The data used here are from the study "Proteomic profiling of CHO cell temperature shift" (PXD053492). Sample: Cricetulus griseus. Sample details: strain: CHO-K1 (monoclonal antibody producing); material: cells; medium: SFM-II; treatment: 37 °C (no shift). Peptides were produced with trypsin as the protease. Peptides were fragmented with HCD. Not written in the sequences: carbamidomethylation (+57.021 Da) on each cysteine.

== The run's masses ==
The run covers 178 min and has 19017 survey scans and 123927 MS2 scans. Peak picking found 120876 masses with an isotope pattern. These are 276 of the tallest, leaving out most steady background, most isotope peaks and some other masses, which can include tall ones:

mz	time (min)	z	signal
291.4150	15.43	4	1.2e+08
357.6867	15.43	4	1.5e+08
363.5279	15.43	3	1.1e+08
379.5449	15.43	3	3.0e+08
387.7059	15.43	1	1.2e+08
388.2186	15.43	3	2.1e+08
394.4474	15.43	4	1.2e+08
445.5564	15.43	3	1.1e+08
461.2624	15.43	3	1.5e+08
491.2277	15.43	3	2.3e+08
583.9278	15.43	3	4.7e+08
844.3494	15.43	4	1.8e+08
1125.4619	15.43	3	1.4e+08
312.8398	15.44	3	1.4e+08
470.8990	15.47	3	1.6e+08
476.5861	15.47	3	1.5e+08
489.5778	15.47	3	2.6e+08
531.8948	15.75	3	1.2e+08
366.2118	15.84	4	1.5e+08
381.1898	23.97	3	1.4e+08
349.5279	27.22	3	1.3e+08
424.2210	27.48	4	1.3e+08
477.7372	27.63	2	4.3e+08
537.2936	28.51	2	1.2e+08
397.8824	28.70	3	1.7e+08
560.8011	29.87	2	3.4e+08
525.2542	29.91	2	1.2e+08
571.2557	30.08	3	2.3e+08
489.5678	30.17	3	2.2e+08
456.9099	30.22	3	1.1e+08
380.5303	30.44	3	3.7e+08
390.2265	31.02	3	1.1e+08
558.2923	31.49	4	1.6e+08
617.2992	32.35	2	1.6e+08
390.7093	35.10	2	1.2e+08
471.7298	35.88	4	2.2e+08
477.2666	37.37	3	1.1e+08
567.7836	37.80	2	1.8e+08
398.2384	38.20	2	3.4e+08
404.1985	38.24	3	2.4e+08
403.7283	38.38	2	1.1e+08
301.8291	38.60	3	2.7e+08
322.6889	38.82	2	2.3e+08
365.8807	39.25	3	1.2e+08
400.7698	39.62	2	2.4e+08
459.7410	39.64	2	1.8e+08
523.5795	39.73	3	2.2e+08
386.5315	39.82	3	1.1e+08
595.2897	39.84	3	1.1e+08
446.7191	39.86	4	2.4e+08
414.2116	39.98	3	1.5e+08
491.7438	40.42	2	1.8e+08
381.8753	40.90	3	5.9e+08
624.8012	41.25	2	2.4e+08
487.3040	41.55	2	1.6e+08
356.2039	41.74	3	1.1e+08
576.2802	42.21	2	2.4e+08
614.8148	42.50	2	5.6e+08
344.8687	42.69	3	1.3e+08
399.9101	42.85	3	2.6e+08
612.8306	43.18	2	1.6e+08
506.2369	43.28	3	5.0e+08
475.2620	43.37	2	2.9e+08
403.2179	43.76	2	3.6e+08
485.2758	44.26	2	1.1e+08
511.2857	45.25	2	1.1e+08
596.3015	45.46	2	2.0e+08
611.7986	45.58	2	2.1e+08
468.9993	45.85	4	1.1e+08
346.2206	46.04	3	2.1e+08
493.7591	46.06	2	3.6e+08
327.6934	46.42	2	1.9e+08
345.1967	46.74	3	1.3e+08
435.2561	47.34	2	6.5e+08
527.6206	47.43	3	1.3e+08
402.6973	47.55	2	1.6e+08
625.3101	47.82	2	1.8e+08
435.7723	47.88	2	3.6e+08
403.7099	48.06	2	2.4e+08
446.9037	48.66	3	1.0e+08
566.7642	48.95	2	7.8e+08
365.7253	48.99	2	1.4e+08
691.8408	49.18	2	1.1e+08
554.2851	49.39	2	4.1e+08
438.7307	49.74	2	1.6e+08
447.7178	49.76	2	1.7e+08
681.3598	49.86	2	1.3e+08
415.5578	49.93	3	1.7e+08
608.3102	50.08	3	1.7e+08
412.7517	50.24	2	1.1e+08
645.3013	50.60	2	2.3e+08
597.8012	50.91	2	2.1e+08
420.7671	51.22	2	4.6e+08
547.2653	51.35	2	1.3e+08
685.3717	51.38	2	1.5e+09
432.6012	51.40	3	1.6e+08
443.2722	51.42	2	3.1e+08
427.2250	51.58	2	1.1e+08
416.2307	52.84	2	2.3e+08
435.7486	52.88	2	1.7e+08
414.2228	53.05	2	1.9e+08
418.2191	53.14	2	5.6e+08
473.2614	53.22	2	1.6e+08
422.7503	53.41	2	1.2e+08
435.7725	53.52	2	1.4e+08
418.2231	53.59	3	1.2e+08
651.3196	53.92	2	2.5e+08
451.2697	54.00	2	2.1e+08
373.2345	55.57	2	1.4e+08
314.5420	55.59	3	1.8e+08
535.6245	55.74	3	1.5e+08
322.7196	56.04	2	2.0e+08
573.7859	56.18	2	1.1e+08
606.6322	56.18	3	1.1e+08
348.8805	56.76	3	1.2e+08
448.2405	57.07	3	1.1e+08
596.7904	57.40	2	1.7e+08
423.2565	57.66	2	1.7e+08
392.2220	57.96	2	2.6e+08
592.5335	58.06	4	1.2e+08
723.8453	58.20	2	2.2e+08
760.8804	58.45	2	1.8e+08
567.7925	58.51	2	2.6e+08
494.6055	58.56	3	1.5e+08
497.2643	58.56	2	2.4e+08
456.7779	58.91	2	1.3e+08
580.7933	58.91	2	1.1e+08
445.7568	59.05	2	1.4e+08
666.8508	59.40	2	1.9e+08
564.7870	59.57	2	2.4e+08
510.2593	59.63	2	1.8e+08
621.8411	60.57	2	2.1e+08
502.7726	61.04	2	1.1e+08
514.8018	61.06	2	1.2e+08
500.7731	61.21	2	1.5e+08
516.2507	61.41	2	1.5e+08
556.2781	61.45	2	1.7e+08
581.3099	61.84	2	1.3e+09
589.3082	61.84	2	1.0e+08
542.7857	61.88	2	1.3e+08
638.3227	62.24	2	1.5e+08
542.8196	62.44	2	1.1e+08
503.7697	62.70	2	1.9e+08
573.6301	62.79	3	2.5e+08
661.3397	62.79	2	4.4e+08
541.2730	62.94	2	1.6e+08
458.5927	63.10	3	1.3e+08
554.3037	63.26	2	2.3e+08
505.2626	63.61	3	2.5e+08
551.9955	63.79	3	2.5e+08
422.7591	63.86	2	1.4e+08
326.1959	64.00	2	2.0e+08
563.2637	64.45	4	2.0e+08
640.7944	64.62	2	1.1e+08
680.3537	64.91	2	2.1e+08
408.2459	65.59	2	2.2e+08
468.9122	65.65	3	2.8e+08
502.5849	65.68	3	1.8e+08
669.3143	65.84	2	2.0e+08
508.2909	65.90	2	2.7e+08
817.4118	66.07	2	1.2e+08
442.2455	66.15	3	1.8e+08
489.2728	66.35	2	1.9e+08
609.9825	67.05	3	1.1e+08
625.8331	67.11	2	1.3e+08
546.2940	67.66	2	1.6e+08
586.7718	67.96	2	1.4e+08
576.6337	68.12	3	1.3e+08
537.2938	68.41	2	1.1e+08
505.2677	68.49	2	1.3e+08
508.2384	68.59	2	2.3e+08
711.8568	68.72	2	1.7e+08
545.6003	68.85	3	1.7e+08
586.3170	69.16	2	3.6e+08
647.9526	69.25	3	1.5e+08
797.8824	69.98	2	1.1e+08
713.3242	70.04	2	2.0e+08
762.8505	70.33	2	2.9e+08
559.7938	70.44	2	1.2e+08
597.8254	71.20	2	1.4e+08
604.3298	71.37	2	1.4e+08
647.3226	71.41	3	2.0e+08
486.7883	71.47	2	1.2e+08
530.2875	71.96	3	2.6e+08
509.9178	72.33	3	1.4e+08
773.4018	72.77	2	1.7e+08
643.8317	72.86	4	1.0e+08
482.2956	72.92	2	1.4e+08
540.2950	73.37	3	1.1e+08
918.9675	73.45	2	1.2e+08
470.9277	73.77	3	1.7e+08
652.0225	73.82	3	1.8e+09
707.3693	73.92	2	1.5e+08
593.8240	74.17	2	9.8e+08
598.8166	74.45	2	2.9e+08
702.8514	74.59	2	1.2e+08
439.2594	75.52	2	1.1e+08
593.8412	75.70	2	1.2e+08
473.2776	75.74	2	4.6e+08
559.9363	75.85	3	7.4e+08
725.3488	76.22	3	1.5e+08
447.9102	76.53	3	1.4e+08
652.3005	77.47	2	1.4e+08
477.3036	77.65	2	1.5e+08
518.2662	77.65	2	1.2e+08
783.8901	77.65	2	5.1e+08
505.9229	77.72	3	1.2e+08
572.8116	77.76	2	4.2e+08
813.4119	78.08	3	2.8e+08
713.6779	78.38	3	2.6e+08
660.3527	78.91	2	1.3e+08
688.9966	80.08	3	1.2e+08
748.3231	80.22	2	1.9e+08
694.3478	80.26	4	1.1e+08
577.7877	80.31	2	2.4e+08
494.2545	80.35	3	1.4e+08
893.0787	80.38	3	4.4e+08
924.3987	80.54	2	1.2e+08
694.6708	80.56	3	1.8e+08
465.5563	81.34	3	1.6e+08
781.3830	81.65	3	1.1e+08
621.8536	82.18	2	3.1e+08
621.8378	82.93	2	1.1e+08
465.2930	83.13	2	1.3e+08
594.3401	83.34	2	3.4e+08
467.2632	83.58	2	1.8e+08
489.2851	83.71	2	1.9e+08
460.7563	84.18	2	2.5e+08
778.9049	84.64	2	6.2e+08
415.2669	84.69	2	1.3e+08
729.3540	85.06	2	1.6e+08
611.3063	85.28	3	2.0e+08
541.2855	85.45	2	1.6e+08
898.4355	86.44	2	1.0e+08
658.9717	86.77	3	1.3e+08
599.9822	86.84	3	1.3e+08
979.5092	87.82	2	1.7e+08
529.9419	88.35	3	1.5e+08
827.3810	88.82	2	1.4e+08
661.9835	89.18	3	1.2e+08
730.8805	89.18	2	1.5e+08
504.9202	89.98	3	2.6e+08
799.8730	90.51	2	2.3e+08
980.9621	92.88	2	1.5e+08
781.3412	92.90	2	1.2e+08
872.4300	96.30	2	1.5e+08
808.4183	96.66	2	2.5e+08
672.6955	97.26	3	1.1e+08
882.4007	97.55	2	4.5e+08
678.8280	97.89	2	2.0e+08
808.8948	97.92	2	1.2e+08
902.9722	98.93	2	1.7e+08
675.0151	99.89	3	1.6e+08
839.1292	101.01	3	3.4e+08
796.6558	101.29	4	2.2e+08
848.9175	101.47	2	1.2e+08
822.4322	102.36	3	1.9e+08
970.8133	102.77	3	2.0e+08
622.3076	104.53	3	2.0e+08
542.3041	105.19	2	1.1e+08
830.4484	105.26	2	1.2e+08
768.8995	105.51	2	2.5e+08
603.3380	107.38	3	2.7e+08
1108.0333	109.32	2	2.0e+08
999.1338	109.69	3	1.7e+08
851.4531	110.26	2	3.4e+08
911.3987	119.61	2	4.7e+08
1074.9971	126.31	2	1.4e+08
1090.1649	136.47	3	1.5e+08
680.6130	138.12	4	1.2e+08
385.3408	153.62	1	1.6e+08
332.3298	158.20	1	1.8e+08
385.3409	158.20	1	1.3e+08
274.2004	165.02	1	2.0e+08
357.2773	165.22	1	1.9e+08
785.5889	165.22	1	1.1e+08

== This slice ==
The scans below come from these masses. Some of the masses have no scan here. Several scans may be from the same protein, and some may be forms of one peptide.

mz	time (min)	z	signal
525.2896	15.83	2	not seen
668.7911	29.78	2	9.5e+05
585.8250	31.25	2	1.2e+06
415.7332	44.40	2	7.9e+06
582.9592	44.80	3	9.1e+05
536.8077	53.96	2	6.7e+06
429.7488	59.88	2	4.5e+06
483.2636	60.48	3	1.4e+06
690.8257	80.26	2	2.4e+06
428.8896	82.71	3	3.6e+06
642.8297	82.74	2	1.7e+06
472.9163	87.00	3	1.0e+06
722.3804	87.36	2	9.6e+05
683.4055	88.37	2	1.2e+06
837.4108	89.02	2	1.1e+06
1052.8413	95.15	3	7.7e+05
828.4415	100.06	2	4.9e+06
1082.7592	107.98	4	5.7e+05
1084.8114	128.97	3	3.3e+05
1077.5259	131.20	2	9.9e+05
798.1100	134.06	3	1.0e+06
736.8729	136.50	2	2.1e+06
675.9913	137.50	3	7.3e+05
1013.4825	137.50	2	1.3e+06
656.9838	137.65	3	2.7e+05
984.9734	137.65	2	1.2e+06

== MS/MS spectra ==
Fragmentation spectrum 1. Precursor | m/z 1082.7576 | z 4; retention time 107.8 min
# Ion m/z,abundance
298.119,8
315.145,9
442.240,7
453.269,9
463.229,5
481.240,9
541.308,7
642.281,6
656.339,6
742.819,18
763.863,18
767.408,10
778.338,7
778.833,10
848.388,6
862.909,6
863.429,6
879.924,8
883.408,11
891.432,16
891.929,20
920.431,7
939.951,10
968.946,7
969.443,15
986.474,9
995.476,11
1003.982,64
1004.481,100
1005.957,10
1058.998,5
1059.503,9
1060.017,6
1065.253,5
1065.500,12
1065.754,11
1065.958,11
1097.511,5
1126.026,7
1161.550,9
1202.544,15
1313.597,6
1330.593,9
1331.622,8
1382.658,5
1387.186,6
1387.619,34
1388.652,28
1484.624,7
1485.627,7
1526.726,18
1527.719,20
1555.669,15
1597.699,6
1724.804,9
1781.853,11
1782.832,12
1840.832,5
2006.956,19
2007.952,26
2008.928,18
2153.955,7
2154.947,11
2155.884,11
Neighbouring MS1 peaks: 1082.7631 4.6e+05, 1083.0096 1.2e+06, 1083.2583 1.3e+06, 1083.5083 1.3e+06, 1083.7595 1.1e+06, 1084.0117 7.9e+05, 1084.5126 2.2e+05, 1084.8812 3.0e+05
First choice: APPYCLAEAHQDMAPILEWQPQGPTPVQGCSLEDVTGHK
ID confidence: very likely, 90%
From: Endoglin (Eng, A0A8C2MBV1)
Fragment annotation: 442.240 = y4, 541.308 = y5, 656.339 = y6, 1202.544 = y11, 1330.593 = y12, 1526.726 = y14, 763.863 = y14^2+, 1724.804 = y16, 862.909 = y16^2+, 1781.853 = y17, 891.432 = y17^2+, 2006.956 = y19, 1003.982 = y19^2+, 1387.186 = y25^2+, 1484.624 = b13, 742.819 = b13^2+, 1555.669 = b14, 778.338 = b14^2+, 883.408 = b16^2+, 939.951 = b17^2+, 2007.952 = b18, 1004.481 = b18^2+, 1097.511 = b19^2+, 1161.550 = b20^2+, 1313.597 = y12-17, 1058.998 = y20-18^2+, 1059.503 = y20-17^2+, 995.476 = b18-18^2+, 315.145 = int. WQ, 453.269 = int. PILE, 481.240 = int. PQGPT, 767.408 = int. PILEWQ, 778.833 = b14^2+ isotope, 891.929 = y17^2+ isotope, 1485.627 = b13 isotope, 1527.719 = y14 isotope

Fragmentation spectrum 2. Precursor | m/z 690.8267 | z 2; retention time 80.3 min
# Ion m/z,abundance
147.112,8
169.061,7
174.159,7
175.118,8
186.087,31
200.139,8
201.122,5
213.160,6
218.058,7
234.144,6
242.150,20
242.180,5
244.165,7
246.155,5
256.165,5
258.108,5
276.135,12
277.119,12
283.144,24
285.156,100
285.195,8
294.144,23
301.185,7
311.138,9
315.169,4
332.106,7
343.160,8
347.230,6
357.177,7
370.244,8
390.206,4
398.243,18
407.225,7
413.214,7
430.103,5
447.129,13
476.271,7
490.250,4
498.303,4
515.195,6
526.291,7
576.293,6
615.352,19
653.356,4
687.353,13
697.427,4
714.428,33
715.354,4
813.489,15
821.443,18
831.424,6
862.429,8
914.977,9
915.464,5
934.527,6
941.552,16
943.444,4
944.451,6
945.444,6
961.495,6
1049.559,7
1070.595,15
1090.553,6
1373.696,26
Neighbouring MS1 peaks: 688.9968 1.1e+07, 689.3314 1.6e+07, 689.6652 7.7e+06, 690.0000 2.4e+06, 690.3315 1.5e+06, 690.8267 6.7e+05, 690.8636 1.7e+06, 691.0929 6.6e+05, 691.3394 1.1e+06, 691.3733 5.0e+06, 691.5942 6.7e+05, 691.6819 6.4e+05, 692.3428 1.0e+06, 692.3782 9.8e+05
First choice: CGNDIMTLELSK
ID confidence: very likely, 90%
From: Endoglin (Eng, A0A8C2MBV1)
Fragment annotation: 147.112 = y1, 234.144 = y2, 347.230 = y3, 476.271 = y4, 821.443 = y7, 934.527 = y8, 1049.559 = y9, 218.058 = b2, 332.106 = b3, 447.129 = b4, 430.103 = b4-17

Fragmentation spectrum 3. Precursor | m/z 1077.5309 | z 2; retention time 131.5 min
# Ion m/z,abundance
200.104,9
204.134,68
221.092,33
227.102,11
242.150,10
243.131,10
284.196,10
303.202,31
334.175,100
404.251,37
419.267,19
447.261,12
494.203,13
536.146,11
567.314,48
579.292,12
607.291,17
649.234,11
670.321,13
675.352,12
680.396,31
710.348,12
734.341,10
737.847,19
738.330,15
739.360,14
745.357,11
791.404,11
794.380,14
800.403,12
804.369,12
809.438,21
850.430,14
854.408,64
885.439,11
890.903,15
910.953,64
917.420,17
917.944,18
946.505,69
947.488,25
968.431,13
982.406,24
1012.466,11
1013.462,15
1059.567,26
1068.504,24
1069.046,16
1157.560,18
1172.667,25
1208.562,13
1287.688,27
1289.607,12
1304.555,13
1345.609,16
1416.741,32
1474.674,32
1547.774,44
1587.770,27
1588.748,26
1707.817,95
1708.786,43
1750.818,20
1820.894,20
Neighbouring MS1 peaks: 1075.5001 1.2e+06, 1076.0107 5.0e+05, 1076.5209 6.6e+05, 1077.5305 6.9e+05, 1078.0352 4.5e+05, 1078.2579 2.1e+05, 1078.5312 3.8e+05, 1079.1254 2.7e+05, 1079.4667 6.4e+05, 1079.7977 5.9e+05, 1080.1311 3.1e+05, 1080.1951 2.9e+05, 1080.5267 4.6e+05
First choice: YGIICMEDLIHEIYTVGK
ID confidence: near certain, 99%
From: Large ribosomal subunit protein uL30 (Rpl7, A0A8C2QMC9)
Fragment annotation: 204.134 = y2, 303.202 = y3, 404.251 = y4, 567.314 = y5, 680.396 = y6, 809.438 = y7, 946.505 = y8, 1059.567 = y9, 1172.667 = y10, 1287.688 = y11, 1416.741 = y12, 1547.774 = y13, 1707.817 = y14, 854.408 = y14^2+, 1820.894 = y15, 910.953 = y15^2+, 221.092 = b2, 334.175 = b3, 447.261 = b4, 607.291 = b5, 738.330 = b6, 982.406 = b8, 1208.562 = b10, 1345.609 = b11, 1474.674 = b12, 737.847 = b12^2+, 1587.770 = b13, 794.380 = b13^2+, 1750.818 = b14, 917.420 = b15-18^2+, 419.267 = a4, 579.292 = a5, 284.196 = int. GII, 536.146 = int. CMED

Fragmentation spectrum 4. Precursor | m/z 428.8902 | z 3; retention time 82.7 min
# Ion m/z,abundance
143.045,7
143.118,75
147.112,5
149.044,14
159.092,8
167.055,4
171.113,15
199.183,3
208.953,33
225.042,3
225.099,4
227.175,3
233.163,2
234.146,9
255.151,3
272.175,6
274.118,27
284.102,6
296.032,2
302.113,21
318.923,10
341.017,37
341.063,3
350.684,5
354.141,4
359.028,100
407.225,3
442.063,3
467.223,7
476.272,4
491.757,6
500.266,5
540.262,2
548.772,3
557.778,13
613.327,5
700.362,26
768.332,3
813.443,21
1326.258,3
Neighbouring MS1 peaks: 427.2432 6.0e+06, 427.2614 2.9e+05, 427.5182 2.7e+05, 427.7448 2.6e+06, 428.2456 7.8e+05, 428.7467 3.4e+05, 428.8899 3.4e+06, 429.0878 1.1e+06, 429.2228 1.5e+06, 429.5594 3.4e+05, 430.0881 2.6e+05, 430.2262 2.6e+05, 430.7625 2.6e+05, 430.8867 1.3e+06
First choice: GLDWLSHELSK
ID confidence: near certain, 99%
From: ADP-ribosylation factor (Arf5, A0A8C2NC96)
Fragment annotation: 147.112 = y1, 234.146 = y2, 476.272 = y4, 613.327 = y5, 700.362 = y6, 350.684 = y6^2+, 813.443 = y7, 407.225 = y7^2+, 500.266 = y8^2+, 557.778 = y9^2+, 171.113 = b2, 491.757 = y8-17^2+, 548.772 = y9-18^2+, 143.118 = a2, 354.141 = int. SHE, 467.223 = int. LSHE, 159.092 = imm W

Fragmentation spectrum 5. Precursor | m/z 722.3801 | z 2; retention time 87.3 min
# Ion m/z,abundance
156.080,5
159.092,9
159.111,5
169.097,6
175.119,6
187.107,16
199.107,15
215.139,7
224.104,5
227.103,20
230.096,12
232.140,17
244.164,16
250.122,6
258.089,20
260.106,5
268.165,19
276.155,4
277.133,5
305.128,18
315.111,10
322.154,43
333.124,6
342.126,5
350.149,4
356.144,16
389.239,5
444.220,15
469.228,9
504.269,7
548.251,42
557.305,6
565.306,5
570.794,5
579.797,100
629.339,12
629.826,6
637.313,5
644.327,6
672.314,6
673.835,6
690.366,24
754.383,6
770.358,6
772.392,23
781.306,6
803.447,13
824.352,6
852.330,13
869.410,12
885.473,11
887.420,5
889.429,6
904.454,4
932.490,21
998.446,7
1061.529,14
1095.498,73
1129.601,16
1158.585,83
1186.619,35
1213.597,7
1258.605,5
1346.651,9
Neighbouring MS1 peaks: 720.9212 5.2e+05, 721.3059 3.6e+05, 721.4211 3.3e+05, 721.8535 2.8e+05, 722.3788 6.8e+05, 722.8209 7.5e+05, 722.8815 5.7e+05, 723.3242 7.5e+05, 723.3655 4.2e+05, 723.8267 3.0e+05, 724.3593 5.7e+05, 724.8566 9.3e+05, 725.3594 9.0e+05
First choice: VSVPEEISVDLEK
ID confidence: near certain, 99%
From: Rho guanine nucleotide exchange factor 12 (H671_4g13247, A0A061I7K2)
Fragment annotation: 276.155 = y2, 389.239 = y3, 504.269 = y4, 690.366 = y6, 803.447 = y7, 932.490 = y8, 1061.529 = y9, 1158.585 = y10, 579.797 = y10^2+, 187.107 = b2, 570.794 = y10-18^2+, 169.097 = b2-18, 268.165 = b3-18, 159.111 = a2, 356.144 = int. PEE, 469.228 = int. PEEI

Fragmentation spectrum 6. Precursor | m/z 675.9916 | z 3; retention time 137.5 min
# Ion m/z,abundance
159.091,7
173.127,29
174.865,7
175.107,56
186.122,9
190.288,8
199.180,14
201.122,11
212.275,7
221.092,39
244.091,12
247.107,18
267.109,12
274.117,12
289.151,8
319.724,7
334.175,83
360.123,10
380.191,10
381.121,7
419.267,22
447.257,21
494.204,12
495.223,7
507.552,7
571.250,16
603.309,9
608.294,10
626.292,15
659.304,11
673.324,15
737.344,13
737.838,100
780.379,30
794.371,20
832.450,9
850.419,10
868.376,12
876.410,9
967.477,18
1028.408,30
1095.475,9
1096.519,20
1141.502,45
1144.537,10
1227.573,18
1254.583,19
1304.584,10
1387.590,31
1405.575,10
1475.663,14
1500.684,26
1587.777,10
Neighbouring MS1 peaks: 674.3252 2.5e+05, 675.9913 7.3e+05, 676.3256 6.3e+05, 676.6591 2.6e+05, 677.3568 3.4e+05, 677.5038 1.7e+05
Compared with scan 3, the neutral mass is about 128.09 Da lighter. Recurring here: scan 3's b2, b3, b4, b12^2+, b13 and b13^2+. Moved by the same mass: scan 3's y3 to 175.107 (y2 here).
First choice: YGIICMEDLIHEIYTVG
ID confidence: near certain, 99%
From: Large ribosomal subunit protein uL30 (Rpl7, A0A8C2QMC9)
Fragment annotation: 175.107 = y2, 221.092 = b2, 334.175 = b3, 447.257 = b4, 1095.475 = b9, 673.324 = b11^2+, 737.838 = b12^2+, 1587.777 = b13, 794.371 = b13^2+, 419.267 = a4, 380.191 = int. IHE

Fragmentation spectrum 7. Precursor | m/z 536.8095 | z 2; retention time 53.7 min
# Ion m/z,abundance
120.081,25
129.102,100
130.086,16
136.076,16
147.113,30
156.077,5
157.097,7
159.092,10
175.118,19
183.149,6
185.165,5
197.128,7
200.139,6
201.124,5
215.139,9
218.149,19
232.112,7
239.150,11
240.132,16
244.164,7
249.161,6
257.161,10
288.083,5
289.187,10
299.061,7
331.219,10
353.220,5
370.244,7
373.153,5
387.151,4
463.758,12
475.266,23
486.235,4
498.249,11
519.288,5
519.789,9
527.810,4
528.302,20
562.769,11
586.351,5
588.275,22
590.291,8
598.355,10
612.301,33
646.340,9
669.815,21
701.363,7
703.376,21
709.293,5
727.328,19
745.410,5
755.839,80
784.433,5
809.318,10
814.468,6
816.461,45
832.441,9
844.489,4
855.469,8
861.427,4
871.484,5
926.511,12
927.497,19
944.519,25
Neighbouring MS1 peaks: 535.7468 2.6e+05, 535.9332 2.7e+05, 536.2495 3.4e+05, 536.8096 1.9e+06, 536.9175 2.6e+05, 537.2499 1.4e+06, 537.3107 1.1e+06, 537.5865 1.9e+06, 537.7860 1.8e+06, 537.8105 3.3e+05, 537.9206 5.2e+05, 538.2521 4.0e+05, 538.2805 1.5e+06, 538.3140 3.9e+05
First choice: KQILDWAAK
ID confidence: near certain, 99%
From: Endoglin (Eng, A0A8C2MBV1)
Fragment annotation: 147.113 = y1, 218.149 = y2, 289.187 = y3, 475.266 = y4, 590.291 = y5, 703.376 = y6, 816.461 = y7, 944.519 = y8, 257.161 = b2, 370.244 = b3, 598.355 = b5, 784.433 = b6, 855.469 = b7, 926.511 = b8, 463.758 = b8^2+, 129.102 = y1-18, 130.086 = y1-17, 200.139 = y2-18, 201.124 = y2-17, 927.497 = y8-17, 239.150 = b2-18, 240.132 = b2-17, 353.220 = b3-17, 527.810 = parent-18^2+, 528.302 = parent-17^2+, 486.235 = int. LDWA, 159.092 = imm W

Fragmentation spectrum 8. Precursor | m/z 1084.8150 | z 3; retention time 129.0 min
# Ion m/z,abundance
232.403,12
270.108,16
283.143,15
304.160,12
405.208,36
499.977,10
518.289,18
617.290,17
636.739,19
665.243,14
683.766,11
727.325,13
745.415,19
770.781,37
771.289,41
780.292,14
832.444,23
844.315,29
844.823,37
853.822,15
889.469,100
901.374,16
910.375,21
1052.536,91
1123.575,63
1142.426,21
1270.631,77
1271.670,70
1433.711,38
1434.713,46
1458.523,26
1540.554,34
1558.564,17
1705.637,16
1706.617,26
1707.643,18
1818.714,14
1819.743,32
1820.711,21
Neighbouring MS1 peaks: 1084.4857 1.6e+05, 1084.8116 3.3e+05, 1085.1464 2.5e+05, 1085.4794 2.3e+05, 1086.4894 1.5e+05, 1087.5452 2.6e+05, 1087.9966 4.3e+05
First choice: no reliable match

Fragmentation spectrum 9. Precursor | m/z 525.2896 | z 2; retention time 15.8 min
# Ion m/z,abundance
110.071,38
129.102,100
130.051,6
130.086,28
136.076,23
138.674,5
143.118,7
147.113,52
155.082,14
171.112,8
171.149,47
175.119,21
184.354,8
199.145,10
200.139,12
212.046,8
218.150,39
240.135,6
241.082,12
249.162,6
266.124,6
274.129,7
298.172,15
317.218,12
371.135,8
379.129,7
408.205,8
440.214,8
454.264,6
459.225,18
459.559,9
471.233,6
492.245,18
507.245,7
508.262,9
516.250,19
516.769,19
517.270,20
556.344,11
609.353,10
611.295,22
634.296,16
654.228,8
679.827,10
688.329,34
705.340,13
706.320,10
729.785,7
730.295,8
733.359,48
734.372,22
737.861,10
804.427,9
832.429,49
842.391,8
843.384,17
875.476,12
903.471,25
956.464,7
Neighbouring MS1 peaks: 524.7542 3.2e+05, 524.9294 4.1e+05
First choice: NRAEYVVAK
ID confidence: near certain, 99%
From: NADH dehydrogenase [ubiquinone] iron-sulfur protein 7, mitochondrial (H671_5g15035, A0A061HYL6)
Fragment annotation: 147.113 = y1, 218.150 = y2, 317.218 = y3, 471.233 = b4, 634.296 = b5, 733.359 = b6, 832.429 = b7, 903.471 = b8, 129.102 = y1-18, 130.086 = y1-17, 200.139 = y2-18, 408.205 = b7-17^2+, 875.476 = a8, 516.769 = parent-17^2+, 136.076 = imm Y, 517.270 = parent-17^2+ isotope

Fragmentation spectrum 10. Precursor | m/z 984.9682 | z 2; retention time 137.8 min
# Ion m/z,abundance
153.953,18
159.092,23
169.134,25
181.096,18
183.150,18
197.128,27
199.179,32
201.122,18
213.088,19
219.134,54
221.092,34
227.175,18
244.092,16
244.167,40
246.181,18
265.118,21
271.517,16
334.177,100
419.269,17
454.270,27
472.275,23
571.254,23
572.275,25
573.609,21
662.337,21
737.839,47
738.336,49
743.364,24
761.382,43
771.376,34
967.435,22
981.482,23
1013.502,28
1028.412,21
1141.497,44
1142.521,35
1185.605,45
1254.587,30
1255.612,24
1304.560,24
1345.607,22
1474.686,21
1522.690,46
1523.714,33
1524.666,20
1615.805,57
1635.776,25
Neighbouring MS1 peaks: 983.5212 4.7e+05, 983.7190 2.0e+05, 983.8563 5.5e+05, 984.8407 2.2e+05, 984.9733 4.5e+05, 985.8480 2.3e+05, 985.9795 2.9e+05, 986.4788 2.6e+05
Relative to scan 6, this peptide measures about 57.03 Da lighter. Recurring here: scan 6's b2, b3 and b12^2+.
First choice: YGIICMEDLIHEIYTV
ID confidence: near certain, 99%
From: Large ribosomal subunit protein uL30 (Rpl7, A0A8C2QMC9)
Fragment annotation: 219.134 = y2, 761.382 = y6, 1522.690 = y12, 1635.776 = y13, 221.092 = b2, 334.177 = b3, 738.336 = b6, 1474.686 = b12, 737.839 = b12^2+, 201.122 = y2-18, 743.364 = y6-18

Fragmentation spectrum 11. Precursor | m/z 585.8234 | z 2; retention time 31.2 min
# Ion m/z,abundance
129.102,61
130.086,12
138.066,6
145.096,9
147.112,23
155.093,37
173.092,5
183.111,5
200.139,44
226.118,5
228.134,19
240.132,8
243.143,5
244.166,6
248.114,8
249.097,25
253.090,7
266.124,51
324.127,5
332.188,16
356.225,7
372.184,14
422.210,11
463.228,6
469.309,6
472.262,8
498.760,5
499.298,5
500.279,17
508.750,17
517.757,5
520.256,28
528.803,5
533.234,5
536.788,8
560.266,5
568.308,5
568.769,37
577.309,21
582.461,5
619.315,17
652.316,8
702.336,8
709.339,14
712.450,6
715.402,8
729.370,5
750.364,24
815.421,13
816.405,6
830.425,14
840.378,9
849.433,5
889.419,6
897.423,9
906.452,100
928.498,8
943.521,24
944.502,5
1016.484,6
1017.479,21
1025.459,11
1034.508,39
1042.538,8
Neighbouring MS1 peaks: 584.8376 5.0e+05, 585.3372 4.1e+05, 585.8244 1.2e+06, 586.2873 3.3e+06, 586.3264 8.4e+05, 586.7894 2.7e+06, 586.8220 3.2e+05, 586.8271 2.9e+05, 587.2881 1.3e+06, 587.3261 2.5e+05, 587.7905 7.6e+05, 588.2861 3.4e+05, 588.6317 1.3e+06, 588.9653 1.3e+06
First choice: no confident match

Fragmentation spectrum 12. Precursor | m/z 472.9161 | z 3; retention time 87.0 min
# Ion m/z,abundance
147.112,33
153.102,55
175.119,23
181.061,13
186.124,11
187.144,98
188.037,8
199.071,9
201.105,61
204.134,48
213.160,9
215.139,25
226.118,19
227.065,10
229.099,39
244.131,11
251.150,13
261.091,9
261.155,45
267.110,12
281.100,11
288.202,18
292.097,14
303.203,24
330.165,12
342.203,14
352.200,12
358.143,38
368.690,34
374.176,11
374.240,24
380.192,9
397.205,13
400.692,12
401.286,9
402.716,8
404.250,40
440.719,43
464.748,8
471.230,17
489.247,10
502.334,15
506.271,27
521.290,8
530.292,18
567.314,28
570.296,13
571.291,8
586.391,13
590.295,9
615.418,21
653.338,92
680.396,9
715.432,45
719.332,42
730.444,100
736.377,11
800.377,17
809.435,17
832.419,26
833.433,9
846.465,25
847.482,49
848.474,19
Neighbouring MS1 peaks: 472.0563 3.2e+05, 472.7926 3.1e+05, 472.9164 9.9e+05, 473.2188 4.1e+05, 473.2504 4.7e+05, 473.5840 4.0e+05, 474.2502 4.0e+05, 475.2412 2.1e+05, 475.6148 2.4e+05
Relative to scan 3, this peptide measures about 737.32 Da lighter. The peaks in common include scan 3's y2, y3, y4, y5, y6 and y7.
First choice: EDLIHEIYTVGK
ID confidence: near certain, 99%
From: Large ribosomal subunit protein uL30 (Rpl7, A0A8C2QMC9)
Fragment annotation: 147.112 = y1, 204.134 = y2, 303.203 = y3, 404.250 = y4, 567.314 = y5, 680.396 = y6, 809.435 = y7, 530.292 = y9^2+, 186.124 = y2-18, 464.748 = y8-18^2+, 521.290 = y9-18^2+, 227.065 = b2-18, 590.295 = b5-18, 719.332 = b6-18, 832.419 = b7-18, 330.165 = a3, 342.203 = int. DLI, 380.192 = int. IHE

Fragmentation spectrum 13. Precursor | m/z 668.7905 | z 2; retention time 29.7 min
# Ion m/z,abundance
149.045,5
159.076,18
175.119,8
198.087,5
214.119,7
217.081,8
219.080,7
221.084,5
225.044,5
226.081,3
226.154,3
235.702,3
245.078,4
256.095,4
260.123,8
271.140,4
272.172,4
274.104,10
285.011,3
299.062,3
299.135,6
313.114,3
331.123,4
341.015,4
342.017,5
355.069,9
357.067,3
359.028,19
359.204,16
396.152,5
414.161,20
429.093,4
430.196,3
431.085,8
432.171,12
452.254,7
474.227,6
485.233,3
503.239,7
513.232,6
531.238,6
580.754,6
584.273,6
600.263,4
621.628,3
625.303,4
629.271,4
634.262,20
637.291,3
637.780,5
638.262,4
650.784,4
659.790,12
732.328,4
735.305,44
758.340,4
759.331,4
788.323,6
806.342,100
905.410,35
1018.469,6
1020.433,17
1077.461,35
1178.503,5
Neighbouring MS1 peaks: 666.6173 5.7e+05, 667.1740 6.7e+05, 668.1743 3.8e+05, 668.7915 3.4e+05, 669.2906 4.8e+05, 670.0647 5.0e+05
First choice: TGTGDVATCDSPR
ID confidence: near certain, 99%
From: Rho guanine nucleotide exchange factor 12 (H671_4g13247, A0A061I7K2)
Fragment annotation: 175.119 = y1, 272.172 = y2, 359.204 = y3, 474.227 = y4, 634.262 = y5, 735.305 = y6, 806.342 = y7, 905.410 = y8, 1020.433 = y9, 1077.461 = y10, 1178.503 = y11, 159.076 = b2, 260.123 = b3, 432.171 = b5, 531.238 = b6, 788.323 = y7-18, 580.754 = y11-18^2+, 299.135 = b4-18, 414.161 = b5-18, 513.232 = b6-18, 584.273 = b7-18, 659.790 = parent-18^2+, 274.104 = int. TGD, 331.123 = int. GTGD

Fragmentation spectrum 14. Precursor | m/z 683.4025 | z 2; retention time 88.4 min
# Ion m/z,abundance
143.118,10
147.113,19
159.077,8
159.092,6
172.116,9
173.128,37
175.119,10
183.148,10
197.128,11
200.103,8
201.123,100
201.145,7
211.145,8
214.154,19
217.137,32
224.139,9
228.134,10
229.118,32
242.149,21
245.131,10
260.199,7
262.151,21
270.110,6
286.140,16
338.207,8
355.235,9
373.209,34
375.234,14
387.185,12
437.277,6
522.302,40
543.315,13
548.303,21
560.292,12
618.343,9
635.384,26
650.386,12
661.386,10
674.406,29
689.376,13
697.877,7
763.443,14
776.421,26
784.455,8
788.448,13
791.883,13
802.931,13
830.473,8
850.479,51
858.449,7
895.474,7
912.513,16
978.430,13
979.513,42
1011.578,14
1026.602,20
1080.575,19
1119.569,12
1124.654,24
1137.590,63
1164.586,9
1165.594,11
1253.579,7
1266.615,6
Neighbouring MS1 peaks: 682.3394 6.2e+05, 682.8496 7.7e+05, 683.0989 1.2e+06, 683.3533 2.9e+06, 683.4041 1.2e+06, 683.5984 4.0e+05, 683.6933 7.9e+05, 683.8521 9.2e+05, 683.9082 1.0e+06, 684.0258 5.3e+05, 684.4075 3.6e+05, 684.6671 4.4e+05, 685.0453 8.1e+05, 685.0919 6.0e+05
First choice: QLLVQQLGLPEK
ID confidence: very likely, 90%
From: Rho guanine nucleotide exchange factor 12 (H671_4g13247, A0A061I7K2)
Fragment annotation: 147.113 = y1, 373.209 = y3, 543.315 = y5, 784.455 = y7, 912.513 = y8, 1011.578 = y9, 1124.654 = y10, 242.149 = b2, 355.235 = b3, 895.474 = y8-17, 224.139 = b2-18, 338.207 = b3-17, 437.277 = b4-17, 214.154 = a2, 674.406 = parent-18^2+
Likely co-fragmented peptide: DLGTESQIFISR [z=2] - 175.119 = y1, 229.118 = b2, 262.151 = y2, 286.140 = b3, 375.234 = y3, 387.185 = b4, 522.302 = y4, 635.384 = y5, 763.443 = y6, 850.479 = y7, 979.513 = y8, 1137.590 = y10

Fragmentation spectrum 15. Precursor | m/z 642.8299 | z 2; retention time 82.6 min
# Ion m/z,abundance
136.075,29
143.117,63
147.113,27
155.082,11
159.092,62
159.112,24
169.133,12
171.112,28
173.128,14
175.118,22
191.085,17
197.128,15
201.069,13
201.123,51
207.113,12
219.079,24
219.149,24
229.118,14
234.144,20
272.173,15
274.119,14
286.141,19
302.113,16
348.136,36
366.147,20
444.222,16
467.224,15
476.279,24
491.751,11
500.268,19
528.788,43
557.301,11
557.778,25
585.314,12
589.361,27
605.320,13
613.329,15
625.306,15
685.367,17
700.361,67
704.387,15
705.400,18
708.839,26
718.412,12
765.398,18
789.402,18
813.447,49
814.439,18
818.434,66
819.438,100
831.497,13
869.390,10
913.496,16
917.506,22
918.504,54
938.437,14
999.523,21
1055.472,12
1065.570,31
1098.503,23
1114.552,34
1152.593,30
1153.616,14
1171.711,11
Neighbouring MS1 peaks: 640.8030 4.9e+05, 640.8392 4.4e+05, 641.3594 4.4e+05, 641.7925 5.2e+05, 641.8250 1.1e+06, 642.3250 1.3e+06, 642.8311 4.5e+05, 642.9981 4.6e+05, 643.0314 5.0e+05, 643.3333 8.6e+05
The same neutral mass as scan 4, at another charge and at about the same time. The peaks in common include scan 4's b2, y1, y2, y5, y6, y7, y8^2+ and y9^2+.
First choice: GLDWLSHELSK
ID confidence: near certain, 99%
From: ADP-ribosylation factor (Arf5, A0A8C2NC96)
Fragment annotation: 147.113 = y1, 234.144 = y2, 613.329 = y5, 700.361 = y6, 813.447 = y7, 999.523 = y8, 500.268 = y8^2+, 1114.552 = y9, 557.778 = y9^2+, 171.112 = b2, 286.141 = b3, 938.437 = b8, 491.751 = y8-17^2+, 605.320 = y10-18^2+, 143.117 = a2, 467.224 = int. LSHE, 159.092 = imm W

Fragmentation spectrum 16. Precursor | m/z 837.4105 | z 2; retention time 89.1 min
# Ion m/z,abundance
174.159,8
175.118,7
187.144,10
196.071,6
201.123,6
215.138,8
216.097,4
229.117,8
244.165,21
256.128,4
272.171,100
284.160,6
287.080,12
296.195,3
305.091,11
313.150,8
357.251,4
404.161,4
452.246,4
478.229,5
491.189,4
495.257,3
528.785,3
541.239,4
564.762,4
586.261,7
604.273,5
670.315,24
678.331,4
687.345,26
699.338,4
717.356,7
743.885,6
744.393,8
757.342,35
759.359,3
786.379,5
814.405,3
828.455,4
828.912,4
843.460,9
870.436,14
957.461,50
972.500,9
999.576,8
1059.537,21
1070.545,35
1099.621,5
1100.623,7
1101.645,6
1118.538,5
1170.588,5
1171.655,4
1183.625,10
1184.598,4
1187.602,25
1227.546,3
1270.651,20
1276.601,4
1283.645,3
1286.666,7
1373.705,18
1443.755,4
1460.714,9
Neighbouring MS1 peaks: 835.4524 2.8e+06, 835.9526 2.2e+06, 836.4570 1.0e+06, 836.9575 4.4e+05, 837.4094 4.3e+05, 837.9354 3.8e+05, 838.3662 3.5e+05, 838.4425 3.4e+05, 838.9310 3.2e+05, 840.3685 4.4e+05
First choice: GSCVSLLSLSPEGDPR
ID confidence: near certain, 99%
From: Endoglin (Eng, A0A8C2MBV1)
Fragment annotation: 175.118 = y1, 272.171 = y2, 670.315 = y6, 757.342 = y7, 870.436 = y8, 957.461 = y9, 1070.545 = y10, 1183.625 = y11, 1270.651 = y12, 305.091 = b3, 404.161 = b4, 491.189 = b5, 604.273 = b6, 717.356 = b7, 287.080 = b3-18, 586.261 = b6-18, 699.338 = b7-18, 786.379 = b8-18, 201.123 = int. SL
Likely co-fragmented peptide: TLSSVQSEVQEALQR [z=2] - 215.138 = b2, 744.393 = y6, 843.460 = y7, 1059.537 = y9, 1187.602 = y10, 1286.666 = y11, 1373.705 = y12

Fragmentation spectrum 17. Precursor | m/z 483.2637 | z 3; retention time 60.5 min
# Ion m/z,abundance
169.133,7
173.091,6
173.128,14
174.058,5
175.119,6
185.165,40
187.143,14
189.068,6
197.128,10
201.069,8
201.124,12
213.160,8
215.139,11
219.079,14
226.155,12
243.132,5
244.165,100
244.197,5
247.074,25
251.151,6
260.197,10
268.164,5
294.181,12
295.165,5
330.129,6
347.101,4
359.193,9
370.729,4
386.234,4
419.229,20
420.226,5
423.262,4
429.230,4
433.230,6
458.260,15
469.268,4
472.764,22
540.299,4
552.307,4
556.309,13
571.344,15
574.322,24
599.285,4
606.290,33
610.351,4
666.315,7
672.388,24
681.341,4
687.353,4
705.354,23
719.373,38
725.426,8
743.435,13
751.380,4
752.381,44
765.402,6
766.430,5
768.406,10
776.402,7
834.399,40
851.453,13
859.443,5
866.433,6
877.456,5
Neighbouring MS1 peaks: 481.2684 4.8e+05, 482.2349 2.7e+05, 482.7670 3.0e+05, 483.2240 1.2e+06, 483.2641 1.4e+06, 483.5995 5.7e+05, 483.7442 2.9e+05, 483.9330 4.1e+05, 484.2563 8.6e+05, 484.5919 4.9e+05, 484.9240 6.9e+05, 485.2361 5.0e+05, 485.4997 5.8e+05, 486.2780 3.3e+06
First choice: KSAVTSMATLVDPK
ID confidence: near certain, 99%
From: Endoglin (Eng, A0A8C2MBV1)
Fragment annotation: 244.165 = y2, 359.193 = y3, 458.260 = y4, 571.344 = y5, 672.388 = y6, 743.435 = y7, 386.234 = b4, 574.322 = b6, 705.354 = b7, 776.402 = b8, 877.456 = b9, 226.155 = y2-18, 725.426 = y7-18, 429.230 = y8-17^2+, 469.268 = b5-18, 556.309 = b6-18, 687.353 = b7-18, 859.443 = b9-18
Likely co-fragmented peptide: MDLGECLK [z=2] - 247.074 = b2, 260.197 = y2, 420.226 = y3, 606.290 = y5, 719.373 = y6, 834.399 = y7

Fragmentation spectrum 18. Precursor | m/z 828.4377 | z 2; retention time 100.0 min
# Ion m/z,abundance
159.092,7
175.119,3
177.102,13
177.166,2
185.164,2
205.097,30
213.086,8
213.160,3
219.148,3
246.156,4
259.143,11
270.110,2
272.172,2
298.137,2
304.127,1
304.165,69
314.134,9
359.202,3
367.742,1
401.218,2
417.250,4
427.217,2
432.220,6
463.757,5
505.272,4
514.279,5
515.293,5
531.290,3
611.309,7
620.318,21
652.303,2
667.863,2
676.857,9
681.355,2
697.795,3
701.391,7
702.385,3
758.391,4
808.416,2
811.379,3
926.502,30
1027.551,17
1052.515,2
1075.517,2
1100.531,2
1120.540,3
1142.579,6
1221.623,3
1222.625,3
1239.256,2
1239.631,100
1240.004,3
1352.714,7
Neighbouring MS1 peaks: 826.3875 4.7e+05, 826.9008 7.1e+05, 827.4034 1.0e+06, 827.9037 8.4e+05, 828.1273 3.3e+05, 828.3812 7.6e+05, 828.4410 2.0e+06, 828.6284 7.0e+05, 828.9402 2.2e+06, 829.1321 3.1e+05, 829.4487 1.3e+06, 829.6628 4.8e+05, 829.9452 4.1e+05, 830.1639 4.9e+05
First choice: GFVLPDTPQGLVGEAR
ID confidence: near certain, 99%
From: Endoglin (Eng, A0A8C2MBV1)
Fragment annotation: 175.119 = y1, 246.156 = y2, 432.220 = y4, 531.290 = y5, 701.391 = y7, 926.502 = y9, 463.757 = y9^2+, 1027.551 = y10, 514.279 = y10^2+, 1142.579 = y11, 1239.631 = y12, 620.318 = y12^2+, 1352.714 = y13, 676.857 = y13^2+, 205.097 = b2, 304.165 = b3, 417.250 = b4, 505.272 = y10-18^2+, 1221.623 = y12-18, 177.102 = a2, 185.164 = int. VL-28, 213.086 = int. PD, 213.160 = int. VL, 314.134 = int. PDT, 427.217 = int. LPDT, 1222.625 = y12-18 isotope

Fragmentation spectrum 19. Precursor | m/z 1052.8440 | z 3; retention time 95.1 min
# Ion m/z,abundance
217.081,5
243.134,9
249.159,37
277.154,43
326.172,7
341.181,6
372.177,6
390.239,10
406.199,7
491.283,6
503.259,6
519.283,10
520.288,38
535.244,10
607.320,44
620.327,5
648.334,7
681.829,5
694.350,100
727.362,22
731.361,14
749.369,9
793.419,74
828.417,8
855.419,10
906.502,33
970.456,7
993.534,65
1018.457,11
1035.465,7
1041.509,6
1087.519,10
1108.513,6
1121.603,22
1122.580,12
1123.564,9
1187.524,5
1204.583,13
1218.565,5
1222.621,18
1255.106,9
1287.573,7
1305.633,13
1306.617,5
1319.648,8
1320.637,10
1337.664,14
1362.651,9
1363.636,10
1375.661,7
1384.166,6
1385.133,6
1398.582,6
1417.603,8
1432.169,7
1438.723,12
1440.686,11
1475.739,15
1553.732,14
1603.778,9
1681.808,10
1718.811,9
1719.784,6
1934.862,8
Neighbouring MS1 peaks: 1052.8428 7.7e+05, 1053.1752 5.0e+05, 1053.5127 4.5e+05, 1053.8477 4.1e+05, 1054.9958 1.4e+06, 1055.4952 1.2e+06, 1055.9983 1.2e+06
First choice: IYLEETPDKSEGIQDTDTQSLVSSPFTR
ID confidence: near certain, 99%
From: Rho guanine nucleotide exchange factor 12 (H671_4g13247, A0A061I7K2)
Fragment annotation: 520.288 = y4, 607.320 = y5, 694.350 = y6, 793.419 = y7, 906.502 = y8, 993.534 = y9, 1121.603 = y10, 1222.621 = y11, 1337.664 = y12, 1438.723 = y13, 1553.732 = y14, 1681.808 = y15, 1204.583 = y22^2+, 1255.106 = y23^2+, 1319.648 = y24^2+, 1384.166 = y25^2+, 1440.686 = y26^2+, 277.154 = b2, 390.239 = b3, 519.283 = b4, 648.334 = b5, 749.369 = b6, 1305.633 = b11, 1362.651 = b12, 681.829 = b12^2+, 1475.739 = b13, 1603.778 = b14, 1718.811 = b15, 1934.862 = b17, 1018.457 = b18^2+, 503.259 = y4-17, 1320.637 = y12-17, 1375.661 = y25-17^2+, 731.361 = b6-18, 828.417 = b7-18, 1432.169 = b26-18^2+, 249.159 = a2, 491.283 = a4, 620.327 = a5, 217.081 = int. SE, 243.134 = int. LE, 341.181 = int. PDK, 372.177 = int. LEE, 406.199 = int. YLE

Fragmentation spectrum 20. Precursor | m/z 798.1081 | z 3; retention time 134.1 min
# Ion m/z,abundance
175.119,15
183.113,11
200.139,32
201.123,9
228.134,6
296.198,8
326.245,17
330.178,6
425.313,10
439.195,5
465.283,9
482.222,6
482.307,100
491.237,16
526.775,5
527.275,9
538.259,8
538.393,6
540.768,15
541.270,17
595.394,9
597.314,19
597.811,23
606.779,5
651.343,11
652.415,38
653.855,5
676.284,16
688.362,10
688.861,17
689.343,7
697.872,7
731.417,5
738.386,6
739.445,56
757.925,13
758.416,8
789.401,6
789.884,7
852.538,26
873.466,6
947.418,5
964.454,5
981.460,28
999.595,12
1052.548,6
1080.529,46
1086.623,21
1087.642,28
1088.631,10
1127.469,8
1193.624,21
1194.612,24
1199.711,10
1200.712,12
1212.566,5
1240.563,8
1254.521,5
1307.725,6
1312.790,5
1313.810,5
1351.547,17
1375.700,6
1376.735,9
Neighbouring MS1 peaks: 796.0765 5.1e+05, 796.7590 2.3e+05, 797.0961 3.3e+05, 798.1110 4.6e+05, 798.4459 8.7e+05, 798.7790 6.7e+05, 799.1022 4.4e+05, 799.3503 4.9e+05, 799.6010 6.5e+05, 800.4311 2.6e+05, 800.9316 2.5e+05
First choice: ETAHVISNEVIISFLSGLPPLR
ID confidence: near certain, 98%
From: Endoglin (Eng, A0A8C2MBV1)
Fragment annotation: 175.119 = y1, 482.307 = y4, 595.394 = y5, 652.415 = y6, 739.445 = y7, 852.538 = y8, 999.595 = y9, 1086.623 = y10, 1199.711 = y11, 1312.790 = y12, 439.195 = b4, 538.259 = b5, 651.343 = b6, 738.386 = b7, 981.460 = b9, 491.237 = b9^2+, 1080.529 = b10, 540.768 = b10^2+, 1193.624 = b11, 597.314 = b11^2+, 653.855 = b12^2+, 465.283 = y4-17, 964.454 = b9-17, 482.222 = b9-18^2+, 1375.700 = b13-18, 688.362 = b13-18^2+, 688.861 = b13-17^2+, 183.113 = int. IS-18, 201.123 = int. IS, 326.245 = int. VII, 541.270 = b10^2+ isotope, 597.811 = b11^2+ isotope, 1200.712 = y11 isotope

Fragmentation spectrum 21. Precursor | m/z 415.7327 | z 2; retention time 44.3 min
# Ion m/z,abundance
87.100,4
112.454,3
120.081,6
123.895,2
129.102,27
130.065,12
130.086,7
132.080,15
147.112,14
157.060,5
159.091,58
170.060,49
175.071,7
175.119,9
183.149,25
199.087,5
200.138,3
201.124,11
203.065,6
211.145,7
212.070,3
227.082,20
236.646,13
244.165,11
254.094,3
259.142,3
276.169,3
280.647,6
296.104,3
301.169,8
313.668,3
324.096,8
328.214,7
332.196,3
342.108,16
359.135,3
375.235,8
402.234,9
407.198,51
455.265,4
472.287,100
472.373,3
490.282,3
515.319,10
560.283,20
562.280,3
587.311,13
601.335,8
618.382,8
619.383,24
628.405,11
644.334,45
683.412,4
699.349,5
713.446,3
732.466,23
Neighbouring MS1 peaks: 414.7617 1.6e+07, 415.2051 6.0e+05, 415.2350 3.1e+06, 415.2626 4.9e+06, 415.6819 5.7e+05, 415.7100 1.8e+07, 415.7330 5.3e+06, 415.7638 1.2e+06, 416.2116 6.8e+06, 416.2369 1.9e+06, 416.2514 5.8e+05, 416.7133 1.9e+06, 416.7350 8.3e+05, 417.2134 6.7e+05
First choice: SDLISAPK
ID confidence: very likely, 90%
From: Coronin (Coro1c, G3HI96)
Fragment annotation: 147.112 = y1, 244.165 = y2, 402.234 = y4, 515.319 = y5, 628.405 = y6, 203.065 = b2, 587.311 = b6, 129.102 = y1-18, 130.086 = y1-17, 175.071 = a2
Likely co-fragmented peptide: WGDPVTR [z=2] - 175.119 = y1, 359.135 = b3, 375.235 = y3, 472.287 = y4, 644.334 = y6

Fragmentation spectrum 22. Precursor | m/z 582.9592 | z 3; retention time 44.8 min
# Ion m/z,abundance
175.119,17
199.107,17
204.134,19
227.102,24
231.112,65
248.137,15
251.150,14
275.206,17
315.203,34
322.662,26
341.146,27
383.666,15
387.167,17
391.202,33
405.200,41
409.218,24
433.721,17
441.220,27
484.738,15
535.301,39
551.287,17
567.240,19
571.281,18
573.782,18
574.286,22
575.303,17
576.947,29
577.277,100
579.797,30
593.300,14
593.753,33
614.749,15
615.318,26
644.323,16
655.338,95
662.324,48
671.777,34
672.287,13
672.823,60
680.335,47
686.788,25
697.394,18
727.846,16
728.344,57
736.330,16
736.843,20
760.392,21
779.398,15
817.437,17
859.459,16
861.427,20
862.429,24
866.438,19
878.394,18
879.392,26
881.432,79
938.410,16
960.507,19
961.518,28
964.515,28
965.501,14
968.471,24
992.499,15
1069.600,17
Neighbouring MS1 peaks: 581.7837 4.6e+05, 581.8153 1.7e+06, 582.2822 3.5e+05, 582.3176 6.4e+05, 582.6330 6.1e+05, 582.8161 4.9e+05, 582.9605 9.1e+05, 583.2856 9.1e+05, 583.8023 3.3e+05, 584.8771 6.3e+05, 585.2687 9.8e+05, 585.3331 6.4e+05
First choice: HLSAPSSVSPEPQDPAK
ID confidence: near certain, 99%
From: Rho guanine nucleotide exchange factor 12 (H671_4g13247, A0A061I7K2)
Fragment annotation: 315.203 = y3, 655.338 = y6, 881.432 = y8, 441.220 = y8^2+, 968.471 = y9, 484.738 = y9^2+, 251.150 = b2, 409.218 = b4, 593.300 = b6, 680.335 = b7, 779.398 = b8, 866.438 = b9, 433.721 = b9^2+, 391.202 = b4-18, 662.324 = b7-18, 576.947 = parent-18^3+, 577.277 = parent-17^3+, 341.146 = int. PQD, 567.240 = int. PEPQD

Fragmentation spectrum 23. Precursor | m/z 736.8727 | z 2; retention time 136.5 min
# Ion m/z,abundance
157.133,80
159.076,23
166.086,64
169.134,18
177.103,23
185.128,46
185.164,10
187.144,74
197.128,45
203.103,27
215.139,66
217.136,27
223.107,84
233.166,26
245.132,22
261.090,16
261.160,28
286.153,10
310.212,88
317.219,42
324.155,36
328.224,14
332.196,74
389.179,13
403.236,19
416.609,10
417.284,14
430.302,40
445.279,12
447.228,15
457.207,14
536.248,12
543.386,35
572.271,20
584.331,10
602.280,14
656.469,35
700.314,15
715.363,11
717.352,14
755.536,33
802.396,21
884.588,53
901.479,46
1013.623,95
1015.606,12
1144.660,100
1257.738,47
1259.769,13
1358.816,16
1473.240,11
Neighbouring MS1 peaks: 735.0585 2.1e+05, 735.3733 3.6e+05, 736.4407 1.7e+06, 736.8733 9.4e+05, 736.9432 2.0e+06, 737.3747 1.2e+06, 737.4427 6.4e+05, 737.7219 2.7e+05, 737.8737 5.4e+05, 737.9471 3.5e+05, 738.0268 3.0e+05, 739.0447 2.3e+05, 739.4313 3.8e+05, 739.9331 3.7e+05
First choice: AIFLADGNVFTTGF
ID confidence: near certain, 99%
From: Coronin (Coro1c, G3HI96)
Fragment annotation: 166.086 = y1, 223.107 = y2, 324.155 = y3, 572.271 = y5, 185.128 = b2, 332.196 = b3, 445.279 = b4, 901.479 = b9, 157.133 = a2, 417.284 = a4

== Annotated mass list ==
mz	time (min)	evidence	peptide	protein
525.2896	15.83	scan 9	NRAEYVVAK	NADH dehydrogenase [ubiquinone] iron-sulfur protein 7, mitochondrial (A0A061HYL6)
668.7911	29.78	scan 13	TGTGDVATCDSPR	Rho guanine nucleotide exchange factor 12 (A0A061I7K2)
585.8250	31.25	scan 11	unknown	-
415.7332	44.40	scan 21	SDLISAPK	Coro1c
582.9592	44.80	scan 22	HLSAPSSVSPEPQDPAK	Rho guanine nucleotide exchange factor 12 (A0A061I7K2)
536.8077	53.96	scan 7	KQILDWAAK	Eng
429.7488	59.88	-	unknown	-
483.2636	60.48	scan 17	KSAVTSMATLVDPK	Eng
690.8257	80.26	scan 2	CGNDIMTLELSK	Eng
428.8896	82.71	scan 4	GLDWLSHELSK	Arf5
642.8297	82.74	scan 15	GLDWLSHELSK	Arf5
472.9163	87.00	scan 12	EDLIHEIYTVGK	Rpl7
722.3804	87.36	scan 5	VSVPEEISVDLEK	Rho guanine nucleotide exchange factor 12 (A0A061I7K2)
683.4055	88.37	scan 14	QLLVQQLGLPEK	Rho guanine nucleotide exchange factor 12 (A0A061I7K2)
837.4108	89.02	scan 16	GSCVSLLSLSPEGDPR	Eng
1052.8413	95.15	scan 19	IYLEETPDKSEGIQDTDTQSLVSSPFTR	Rho guanine nucleotide exchange factor 12 (A0A061I7K2)
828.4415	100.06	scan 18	GFVLPDTPQGLVGEAR	Eng
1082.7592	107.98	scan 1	APPYCLAEAHQDMAPILEWQPQGPTPVQGCSLEDVTGHK	Eng
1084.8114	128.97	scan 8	unknown	-
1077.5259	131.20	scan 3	YGIICMEDLIHEIYTVGK	Rpl7
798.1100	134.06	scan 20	ETAHVISNEVIISFLSGLPPLR	Eng
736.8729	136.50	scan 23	AIFLADGNVFTTGF	Coro1c
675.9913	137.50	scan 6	YGIICMEDLIHEIYTVG	Rpl7
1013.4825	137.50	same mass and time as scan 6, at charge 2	YGIICMEDLIHEIYTVG	Rpl7
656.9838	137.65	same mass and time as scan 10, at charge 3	YGIICMEDLIHEIYTV	Rpl7
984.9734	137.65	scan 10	YGIICMEDLIHEIYTV	Rpl7

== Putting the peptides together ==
- Scans 1, 2, 7, 16, 17, 18 and 20: 7 peptides of Endoglin (Eng, A0A8C2MBV1). These scans cover residues 154-176, 188-226, 299-314, 373-384, 426-447 and 524-539 of its 663 residues.
- Scans 3, 6, 10 and 12: 4 peptides of Large ribosomal subunit protein uL30 (Rpl7, A0A8C2QMC9). These scans cover residues 182-199 of its 248 residues.
- Scans 5, 13, 14, 19 and 22: 5 peptides of Rho guanine nucleotide exchange factor 12 (H671_4g13247, A0A061I7K2). These scans cover residues 318-345, 438-450, 629-645, 1261-1272 and 1316-1328 of its 1625 residues.
- Scans 21 and 23: 2 peptides of Coronin (Coro1c, G3HI96). These scans cover residues 224-237 and 420-427 of its 474 residues.